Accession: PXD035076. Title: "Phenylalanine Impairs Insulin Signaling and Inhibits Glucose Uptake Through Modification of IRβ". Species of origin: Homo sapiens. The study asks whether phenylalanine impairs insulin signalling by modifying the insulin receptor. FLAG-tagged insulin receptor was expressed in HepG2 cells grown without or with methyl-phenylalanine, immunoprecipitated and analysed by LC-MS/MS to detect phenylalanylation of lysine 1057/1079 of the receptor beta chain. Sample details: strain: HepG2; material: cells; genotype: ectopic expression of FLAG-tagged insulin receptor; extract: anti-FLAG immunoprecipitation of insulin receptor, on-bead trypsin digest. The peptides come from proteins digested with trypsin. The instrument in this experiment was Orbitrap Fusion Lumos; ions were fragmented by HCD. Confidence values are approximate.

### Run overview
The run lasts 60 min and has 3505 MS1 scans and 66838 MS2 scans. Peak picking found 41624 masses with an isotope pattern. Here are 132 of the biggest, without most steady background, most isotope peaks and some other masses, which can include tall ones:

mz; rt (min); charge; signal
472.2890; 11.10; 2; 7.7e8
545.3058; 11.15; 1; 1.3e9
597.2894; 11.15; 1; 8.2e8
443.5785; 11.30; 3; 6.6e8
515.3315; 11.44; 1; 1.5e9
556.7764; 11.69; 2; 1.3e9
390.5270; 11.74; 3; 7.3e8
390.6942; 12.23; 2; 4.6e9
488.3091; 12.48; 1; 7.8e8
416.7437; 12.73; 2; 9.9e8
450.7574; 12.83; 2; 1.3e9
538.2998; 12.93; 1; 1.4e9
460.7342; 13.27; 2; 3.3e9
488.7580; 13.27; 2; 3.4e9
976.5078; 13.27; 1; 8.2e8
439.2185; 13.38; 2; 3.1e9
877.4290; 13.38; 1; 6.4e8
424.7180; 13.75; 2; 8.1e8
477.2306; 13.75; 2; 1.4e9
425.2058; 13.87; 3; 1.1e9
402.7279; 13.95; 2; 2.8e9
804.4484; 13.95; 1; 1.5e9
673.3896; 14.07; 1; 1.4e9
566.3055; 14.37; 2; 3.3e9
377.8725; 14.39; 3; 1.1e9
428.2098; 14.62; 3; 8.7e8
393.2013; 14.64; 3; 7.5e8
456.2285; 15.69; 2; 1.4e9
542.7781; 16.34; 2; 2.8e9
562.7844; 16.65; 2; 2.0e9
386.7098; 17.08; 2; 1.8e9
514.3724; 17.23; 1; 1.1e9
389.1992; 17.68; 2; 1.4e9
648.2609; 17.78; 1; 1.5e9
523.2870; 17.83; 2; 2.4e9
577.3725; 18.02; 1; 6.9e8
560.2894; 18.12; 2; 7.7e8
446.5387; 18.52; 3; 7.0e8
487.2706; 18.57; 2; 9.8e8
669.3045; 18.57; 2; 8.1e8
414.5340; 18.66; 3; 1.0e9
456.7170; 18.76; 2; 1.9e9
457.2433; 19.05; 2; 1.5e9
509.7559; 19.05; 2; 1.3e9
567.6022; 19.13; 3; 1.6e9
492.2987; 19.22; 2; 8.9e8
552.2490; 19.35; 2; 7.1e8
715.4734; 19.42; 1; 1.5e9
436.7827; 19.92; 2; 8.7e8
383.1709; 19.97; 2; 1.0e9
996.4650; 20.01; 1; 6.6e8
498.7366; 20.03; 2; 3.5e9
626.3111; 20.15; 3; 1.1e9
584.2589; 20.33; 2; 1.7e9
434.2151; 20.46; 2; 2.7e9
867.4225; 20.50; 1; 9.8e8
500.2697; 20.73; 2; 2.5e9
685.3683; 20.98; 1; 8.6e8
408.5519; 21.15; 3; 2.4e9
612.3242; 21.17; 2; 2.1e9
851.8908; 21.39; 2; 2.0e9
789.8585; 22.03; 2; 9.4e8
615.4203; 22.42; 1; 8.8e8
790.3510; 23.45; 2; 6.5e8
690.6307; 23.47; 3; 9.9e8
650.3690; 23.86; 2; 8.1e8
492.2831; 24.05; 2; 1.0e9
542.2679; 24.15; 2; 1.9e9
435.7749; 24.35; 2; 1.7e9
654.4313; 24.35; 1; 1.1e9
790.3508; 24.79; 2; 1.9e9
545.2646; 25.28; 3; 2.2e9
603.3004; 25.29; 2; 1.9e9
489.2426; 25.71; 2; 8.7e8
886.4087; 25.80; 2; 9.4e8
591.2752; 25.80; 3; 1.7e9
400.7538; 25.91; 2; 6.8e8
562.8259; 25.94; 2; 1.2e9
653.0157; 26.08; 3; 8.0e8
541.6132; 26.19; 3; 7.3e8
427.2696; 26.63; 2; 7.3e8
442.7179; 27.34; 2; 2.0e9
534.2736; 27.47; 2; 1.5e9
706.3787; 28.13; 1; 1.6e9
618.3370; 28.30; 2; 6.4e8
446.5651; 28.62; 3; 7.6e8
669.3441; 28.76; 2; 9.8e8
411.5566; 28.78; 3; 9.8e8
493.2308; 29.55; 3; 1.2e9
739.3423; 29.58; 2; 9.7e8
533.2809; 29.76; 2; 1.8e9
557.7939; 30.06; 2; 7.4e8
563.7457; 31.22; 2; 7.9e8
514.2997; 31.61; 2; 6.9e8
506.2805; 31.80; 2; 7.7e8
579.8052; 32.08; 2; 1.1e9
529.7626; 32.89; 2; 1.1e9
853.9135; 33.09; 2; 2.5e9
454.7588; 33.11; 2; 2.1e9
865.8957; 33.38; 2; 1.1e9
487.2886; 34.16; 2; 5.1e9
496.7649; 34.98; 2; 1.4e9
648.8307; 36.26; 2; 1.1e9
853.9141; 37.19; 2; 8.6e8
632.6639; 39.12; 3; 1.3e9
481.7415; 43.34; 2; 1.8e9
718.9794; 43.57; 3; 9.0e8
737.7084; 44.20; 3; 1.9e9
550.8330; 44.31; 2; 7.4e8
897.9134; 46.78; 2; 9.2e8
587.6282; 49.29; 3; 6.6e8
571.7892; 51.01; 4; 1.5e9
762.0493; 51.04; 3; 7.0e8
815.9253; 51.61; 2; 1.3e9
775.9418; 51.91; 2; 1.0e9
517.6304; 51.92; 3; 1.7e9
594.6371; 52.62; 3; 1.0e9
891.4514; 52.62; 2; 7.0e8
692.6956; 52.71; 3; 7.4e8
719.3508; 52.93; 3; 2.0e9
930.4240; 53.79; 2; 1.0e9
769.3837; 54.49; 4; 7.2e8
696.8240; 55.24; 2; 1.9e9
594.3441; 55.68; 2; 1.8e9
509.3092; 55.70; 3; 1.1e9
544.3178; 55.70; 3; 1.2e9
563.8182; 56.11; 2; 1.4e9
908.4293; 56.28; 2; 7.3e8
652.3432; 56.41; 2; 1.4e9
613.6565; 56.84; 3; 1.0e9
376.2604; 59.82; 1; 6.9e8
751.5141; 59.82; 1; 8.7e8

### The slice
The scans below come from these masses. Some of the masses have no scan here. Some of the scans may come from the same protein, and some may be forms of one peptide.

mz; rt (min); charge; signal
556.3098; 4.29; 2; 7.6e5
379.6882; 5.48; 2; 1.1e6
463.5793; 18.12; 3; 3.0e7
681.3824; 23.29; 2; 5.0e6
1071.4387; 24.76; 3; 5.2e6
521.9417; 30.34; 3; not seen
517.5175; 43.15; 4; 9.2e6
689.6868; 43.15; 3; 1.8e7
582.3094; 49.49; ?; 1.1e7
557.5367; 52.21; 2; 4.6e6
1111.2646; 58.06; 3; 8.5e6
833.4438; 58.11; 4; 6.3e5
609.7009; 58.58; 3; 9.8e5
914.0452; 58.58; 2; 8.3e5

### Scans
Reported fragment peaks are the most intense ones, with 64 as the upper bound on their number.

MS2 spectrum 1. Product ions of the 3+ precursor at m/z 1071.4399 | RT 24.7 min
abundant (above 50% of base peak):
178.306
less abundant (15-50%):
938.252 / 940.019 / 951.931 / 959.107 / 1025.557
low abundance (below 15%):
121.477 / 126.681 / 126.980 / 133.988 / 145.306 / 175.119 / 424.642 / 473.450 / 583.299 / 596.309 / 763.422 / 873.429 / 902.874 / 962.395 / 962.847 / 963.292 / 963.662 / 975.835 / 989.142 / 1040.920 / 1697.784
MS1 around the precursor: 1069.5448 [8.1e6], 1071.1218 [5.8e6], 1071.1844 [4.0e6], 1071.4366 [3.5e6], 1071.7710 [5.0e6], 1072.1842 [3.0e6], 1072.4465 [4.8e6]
Likeliest peptide: no reliable match

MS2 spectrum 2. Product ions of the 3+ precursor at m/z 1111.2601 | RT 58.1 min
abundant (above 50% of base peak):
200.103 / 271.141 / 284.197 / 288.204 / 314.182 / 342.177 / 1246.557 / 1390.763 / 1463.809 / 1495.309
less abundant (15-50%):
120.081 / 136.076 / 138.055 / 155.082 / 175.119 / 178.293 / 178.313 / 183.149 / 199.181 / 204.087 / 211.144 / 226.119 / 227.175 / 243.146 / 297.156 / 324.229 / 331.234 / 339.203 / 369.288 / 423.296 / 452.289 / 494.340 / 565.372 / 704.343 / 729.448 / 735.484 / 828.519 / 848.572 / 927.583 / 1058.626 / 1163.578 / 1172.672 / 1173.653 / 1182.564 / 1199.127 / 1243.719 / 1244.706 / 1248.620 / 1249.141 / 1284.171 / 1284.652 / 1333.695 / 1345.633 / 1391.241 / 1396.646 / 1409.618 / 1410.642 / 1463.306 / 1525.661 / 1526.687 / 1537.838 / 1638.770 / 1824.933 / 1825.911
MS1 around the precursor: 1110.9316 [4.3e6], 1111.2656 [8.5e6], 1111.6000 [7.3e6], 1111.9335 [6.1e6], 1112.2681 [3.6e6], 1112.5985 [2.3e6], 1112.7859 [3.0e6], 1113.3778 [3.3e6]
Likeliest peptide: GAAAAPLLVAVAALLLGAAGHLYPGEVC(+57.02)PGM(+15.99)DIR selected as M+1 - 0.75; else GAAAAPLLVAVAALLLGAAGHLYPGEVC(+57.02)P(+15.99)GMDIR selected as M+1 - 0.15
Assignments (first sequence):
  271.14 b4
  284.20 int LVA
  1495.31 y29^2+
  200.10 b3
  1246.56 y11
  342.18 b5
  314.18 a5
  1463.81 y29-64^2+ M+1
  288.20 y2
  1284.17 y25^2+
  1409.62 y12
  243.15 a4
  1182.56 y11-64
  324.23 int PLL
  175.12 y1
  1333.70 y26^2+
  423.30 int PLLV
  1163.58 y22^2+
  1463.31 y29-64^2+
  704.34 y6
  136.08 Imm-Y
  1058.63 b13-18

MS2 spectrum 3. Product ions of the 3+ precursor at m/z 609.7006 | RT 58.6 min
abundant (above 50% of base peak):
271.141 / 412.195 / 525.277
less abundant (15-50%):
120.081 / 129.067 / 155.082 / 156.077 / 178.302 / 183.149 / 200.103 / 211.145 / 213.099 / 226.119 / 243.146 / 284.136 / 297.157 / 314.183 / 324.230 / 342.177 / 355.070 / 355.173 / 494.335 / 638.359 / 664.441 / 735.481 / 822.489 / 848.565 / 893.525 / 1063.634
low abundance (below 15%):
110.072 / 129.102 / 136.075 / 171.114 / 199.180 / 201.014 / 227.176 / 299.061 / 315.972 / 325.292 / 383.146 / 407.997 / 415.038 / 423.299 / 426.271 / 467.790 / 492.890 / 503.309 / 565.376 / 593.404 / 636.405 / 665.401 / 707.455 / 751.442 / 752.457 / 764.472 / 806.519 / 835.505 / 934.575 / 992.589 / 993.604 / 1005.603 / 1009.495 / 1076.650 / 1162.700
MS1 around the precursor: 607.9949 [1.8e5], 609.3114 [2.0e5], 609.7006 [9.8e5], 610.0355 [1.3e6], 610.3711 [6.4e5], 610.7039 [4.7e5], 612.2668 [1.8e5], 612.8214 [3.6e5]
Likeliest peptide: GAAAAPLLVAVAALLLGAAGH - 0.99
Assignments:
  412.20 y5
  525.28 y6
  271.14 b4
  200.10 b3
  156.08 y1
  342.18 b5
  638.36 y7
  213.10 y2
  284.14 y3
  314.18 a5
  893.53 y10
  822.49 y9
  355.17 y4
  494.34 int PLLVA
  324.23 int PLL
  211.15 int PL
  1063.63 y12
  183.15 int PL-28
  243.15 a4
  129.07 b2
  110.07 Imm-H
  992.59 y11
  593.40 int PLLVAV
  751.44 y8
  665.40 b8
  1076.65 b13
  423.30 int PLLV
  835.51 b10
  1162.70 y13
  764.47 b9
  1005.60 b12
  227.18 int LL
  934.58 b11
  199.18 int LL-28
  171.11 int VA

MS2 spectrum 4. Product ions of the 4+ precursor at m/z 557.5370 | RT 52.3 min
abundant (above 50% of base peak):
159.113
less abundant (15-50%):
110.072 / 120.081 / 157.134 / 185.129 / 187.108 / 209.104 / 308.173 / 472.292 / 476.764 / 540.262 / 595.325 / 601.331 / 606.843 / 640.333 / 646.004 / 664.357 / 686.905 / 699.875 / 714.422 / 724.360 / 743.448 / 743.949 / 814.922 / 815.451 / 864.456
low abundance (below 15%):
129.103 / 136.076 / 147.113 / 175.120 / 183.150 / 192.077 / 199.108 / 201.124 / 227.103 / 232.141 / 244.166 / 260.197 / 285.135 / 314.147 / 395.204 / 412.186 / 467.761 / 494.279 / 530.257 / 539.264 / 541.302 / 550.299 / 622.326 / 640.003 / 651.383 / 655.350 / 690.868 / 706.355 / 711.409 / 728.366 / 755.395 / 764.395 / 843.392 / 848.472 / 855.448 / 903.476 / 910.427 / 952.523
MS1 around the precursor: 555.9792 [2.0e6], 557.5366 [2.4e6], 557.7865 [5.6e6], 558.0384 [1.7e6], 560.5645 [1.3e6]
Likeliest peptide: SVAHVTEADLFHTIE(+57.02)TLMR - 0.35; else SVAHVTEADLFHTIETLM(+57.02)R - 0.25; else SVAHVTEADLFH(+57.02)TIETLMR - 0.10; else other - 0.30
Assignments (first sequence):
  159.11 a2
  110.07 Imm-H
  120.08 Imm-F
  308.17 int VAH
  724.36 b7
  187.11 b2
  595.33 b6
  910.43 b9
  395.20 b4
  706.36 y5
  175.12 y1
  903.48 y7-17
  494.28 b5

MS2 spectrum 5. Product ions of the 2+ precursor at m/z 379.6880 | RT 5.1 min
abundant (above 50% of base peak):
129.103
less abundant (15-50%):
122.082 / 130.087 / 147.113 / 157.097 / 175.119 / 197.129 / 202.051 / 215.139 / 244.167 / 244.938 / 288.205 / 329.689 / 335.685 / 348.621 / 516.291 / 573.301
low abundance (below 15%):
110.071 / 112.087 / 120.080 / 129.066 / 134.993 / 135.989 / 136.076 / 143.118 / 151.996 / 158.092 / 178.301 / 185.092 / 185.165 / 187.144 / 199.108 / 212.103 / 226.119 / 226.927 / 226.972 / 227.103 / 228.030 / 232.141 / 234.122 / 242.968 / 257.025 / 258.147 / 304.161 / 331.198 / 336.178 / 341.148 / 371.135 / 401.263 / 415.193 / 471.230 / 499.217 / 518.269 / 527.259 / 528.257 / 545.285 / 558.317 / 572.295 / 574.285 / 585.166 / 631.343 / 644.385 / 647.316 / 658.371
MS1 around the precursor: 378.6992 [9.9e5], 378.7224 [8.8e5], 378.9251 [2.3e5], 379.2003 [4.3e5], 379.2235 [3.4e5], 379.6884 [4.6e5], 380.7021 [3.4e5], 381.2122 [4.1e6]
Likeliest peptide: SPENPSK - 0.55; else other - 0.45
Assignments:
  129.10 y1-18
  147.11 y1
  130.09 y1-17
  157.10 a2
  574.29 y5
  336.18 y6^2+
  185.09 b2
  331.20 y3

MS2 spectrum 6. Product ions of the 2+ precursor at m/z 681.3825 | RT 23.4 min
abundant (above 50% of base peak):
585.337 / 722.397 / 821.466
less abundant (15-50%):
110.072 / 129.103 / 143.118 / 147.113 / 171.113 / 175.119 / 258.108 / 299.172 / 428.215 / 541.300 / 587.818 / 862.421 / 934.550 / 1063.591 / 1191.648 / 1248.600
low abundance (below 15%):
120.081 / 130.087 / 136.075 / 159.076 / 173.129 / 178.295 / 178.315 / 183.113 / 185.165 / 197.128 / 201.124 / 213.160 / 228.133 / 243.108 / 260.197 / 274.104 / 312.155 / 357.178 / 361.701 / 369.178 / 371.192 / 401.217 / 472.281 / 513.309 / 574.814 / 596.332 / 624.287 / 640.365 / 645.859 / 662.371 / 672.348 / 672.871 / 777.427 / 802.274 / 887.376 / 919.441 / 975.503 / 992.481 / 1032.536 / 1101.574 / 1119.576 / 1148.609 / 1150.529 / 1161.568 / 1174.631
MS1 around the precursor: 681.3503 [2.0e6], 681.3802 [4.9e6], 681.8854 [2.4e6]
Likeliest peptide: AVQELVHPVVDR - 0.99
Assignments:
  585.34 y5
  722.40 y6
  821.47 y7
  1063.59 y9
  175.12 y1
  428.22 b4
  934.55 y8
  143.12 a2
  587.82 y10-17^2+
  299.17 b3
  541.30 b5
  258.11 int QE
  1191.65 y10
  110.07 Imm-H
  171.11 b2
  596.33 y10^2+
  777.43 b7
  185.17 int LV-28
  672.87 precursor-17^2+
  371.19 int QEL
  640.37 b6
  1174.63 y10-17
  361.70 y6^2+
  197.13 int PV
  213.16 int LV
  645.86 y11^2+
  357.18 int VQE
  228.13 int VQ

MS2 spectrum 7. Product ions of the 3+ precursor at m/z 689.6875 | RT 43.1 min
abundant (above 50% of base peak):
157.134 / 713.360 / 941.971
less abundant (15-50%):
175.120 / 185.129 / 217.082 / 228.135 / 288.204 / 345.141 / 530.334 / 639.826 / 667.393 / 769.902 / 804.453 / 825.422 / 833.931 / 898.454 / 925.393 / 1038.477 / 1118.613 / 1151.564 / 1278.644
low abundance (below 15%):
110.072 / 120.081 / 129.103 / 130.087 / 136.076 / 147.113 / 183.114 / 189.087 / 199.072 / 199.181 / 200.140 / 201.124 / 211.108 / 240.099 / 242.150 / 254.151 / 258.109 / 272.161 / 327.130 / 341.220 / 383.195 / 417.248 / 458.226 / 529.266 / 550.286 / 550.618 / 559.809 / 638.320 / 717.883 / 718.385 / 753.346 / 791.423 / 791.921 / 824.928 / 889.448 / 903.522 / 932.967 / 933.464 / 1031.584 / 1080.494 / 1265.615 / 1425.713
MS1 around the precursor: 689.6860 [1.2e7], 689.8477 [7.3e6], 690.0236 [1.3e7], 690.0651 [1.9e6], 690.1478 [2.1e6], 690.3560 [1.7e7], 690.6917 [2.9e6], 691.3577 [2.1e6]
Likeliest peptide: AISEQLFC(+57.02)SQVHHLEIR - 0.99
Assignments:
  157.13 a2
  941.97 y15^2+
  713.36 y11^2+
  769.90 y12^2+
  804.45 y6
  667.39 y5
  228.14 int QV
  825.42 y13-17^2+
  185.13 b2
  639.83 y10^2+
  345.14 int SEQ
  288.20 y2
  833.93 y13^2+
  217.08 int SE
  1278.64 y10
  530.33 y4
  1118.61 y9
  898.45 y14^2+
  175.12 y1
  933.46 y15-17^2+
  120.08 Imm-F
  903.52 y7
  559.81 y9^2+
  189.09 int SE-28
  417.25 y3
  1425.71 y11
  458.23 int ISEQ
  272.16 b3
  200.14 int QV-28
  824.93 y13-18^2+
  110.07 Imm-H
  183.11 int IS-18
  1031.58 y8
  254.15 b3-18
  258.11 int EQ
  383.20 b4-18
  889.45 y14-18^2+
  529.27 b5
  932.97 y15-18^2+
  242.15 int QL
  240.10 int EQ-18
  327.13 int SEQ-18
  199.07 int SE-18
  201.12 int IS

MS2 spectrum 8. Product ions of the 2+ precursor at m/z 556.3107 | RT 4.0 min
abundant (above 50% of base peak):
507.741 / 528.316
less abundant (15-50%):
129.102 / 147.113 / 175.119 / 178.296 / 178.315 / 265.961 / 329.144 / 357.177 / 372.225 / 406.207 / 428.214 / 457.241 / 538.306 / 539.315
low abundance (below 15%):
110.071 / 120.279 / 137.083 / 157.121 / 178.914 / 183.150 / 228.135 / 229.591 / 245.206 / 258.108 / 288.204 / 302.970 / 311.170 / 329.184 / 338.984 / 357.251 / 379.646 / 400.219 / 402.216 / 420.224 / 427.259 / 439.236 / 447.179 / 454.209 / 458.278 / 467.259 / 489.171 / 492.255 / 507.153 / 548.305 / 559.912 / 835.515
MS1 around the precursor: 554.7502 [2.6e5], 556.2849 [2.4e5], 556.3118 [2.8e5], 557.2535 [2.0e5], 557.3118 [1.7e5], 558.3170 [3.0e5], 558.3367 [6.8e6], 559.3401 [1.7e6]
Likeliest peptide: unassigned

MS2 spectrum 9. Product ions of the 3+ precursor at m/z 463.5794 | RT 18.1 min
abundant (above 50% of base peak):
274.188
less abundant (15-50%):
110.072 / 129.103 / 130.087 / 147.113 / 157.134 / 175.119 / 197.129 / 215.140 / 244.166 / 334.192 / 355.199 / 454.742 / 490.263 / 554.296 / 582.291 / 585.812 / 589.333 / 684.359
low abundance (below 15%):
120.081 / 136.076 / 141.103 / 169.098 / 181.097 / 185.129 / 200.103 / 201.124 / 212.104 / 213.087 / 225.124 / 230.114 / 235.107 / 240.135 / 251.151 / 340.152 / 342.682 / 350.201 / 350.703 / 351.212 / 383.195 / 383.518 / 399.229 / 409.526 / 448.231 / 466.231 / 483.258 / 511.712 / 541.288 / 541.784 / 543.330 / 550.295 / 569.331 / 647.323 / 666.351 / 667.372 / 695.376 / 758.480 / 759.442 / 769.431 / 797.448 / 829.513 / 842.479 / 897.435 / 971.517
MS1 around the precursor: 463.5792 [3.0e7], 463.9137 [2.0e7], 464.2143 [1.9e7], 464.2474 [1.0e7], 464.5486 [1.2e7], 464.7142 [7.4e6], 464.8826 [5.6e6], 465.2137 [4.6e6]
Likeliest peptide: no peptide assigned

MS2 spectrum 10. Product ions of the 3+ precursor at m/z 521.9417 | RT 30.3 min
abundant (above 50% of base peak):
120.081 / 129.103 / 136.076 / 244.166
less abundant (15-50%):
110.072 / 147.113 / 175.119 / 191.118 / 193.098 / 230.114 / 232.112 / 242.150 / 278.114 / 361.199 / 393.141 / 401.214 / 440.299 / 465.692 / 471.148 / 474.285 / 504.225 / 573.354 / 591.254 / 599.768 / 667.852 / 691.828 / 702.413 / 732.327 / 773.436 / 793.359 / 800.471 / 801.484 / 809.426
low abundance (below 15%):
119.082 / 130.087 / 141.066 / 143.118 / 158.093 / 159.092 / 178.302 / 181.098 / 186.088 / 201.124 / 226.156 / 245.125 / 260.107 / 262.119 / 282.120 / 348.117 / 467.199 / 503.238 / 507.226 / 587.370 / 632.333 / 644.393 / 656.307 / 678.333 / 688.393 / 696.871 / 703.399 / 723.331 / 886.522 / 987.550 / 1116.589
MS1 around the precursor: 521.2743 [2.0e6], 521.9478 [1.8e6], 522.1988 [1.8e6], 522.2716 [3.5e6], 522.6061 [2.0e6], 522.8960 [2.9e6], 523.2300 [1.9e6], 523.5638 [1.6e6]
Likeliest peptide: TQAFEADNLKGLEK - 0.90
Assignments:
  120.08 Imm-F
  129.10 y1-18
  801.48 y7
  147.11 y1
  230.11 b2
  667.85 y12^2+
  632.33 y11^2+
  987.55 y9
  130.09 y1-17
  1116.59 y10

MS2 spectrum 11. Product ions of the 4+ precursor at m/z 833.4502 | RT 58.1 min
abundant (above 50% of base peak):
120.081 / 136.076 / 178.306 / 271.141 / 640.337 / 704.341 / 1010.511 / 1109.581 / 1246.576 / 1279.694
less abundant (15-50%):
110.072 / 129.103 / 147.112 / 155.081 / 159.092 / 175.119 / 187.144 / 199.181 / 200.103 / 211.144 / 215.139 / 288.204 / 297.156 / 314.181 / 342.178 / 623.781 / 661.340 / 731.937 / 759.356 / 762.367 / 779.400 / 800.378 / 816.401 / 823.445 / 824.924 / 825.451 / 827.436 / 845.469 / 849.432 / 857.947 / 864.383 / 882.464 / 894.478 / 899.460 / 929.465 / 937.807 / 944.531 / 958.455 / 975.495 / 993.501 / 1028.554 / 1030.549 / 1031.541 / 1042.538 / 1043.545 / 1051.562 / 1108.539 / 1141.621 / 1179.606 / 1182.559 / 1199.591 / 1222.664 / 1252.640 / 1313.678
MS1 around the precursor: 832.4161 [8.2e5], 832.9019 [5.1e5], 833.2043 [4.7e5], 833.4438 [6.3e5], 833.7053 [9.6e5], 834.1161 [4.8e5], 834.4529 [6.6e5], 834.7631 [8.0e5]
Compared with scan 3, this peptide measures about 1503.69 Da heavier. Shared peaks include that scan's b3, b4 and b5.
Likeliest peptide: GAAAAPLLVAVAALLLGAAGHLYPGEVC(+57.02)PGM(+15.99)DIR - 0.75; else GAAAAPLLVAVAALLLGAAGHLYPGEVC(+57.02)P(+15.99)GMDIR - 0.15
Assignments (first sequence):
  704.34 y6
  271.14 b4
  136.08 Imm-Y
  1246.58 y11
  288.20 y2
  200.10 b3
  342.18 b5
  175.12 y1
  800.38 y7-64
  864.38 y7
  958.46 y18^2+
  1182.56 y11-64
  314.18 a5
  623.78 y11^2+
  110.07 Imm-H

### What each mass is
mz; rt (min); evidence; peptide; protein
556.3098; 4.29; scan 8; unlabelled; -
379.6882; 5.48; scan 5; SPENPSK (uncertain); ALG13, if the peptide is right
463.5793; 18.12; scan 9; unlabelled; -
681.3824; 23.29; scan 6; AVQELVHPVVDR; CNOT1
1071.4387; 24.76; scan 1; unlabelled; -
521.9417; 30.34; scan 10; TQAFEADNLKGLEK; ROCK1
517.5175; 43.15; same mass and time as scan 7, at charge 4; AISEQLFC(+57.02)SQVHHLEIR; ALG13
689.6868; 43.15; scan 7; AISEQLFC(+57.02)SQVHHLEIR; ALG13
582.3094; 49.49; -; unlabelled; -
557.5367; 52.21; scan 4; SVAHVTEADLFHTIE(+57.02)TLMR (only a guess); CNOT1, if the peptide is right
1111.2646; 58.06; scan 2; GAAAAPLLVAVAALLLGAAGHLYPGEVC(+57.02)PGM(+15.99)DIR selected as M+1 (site uncertain); INSR
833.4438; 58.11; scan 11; GAAAAPLLVAVAALLLGAAGHLYPGEVC(+57.02)PGM(+15.99)DIR (site uncertain); INSR
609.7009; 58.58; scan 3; GAAAAPLLVAVAALLLGAAGH; INSR
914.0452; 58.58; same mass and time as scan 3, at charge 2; GAAAAPLLVAVAALLLGAAGH; INSR

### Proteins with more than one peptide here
- Scans 2, 3 and 11: 2 peptides of Insulin receptor (INSR, P06213). These scans cover residues 8-41 of its 1382 residues.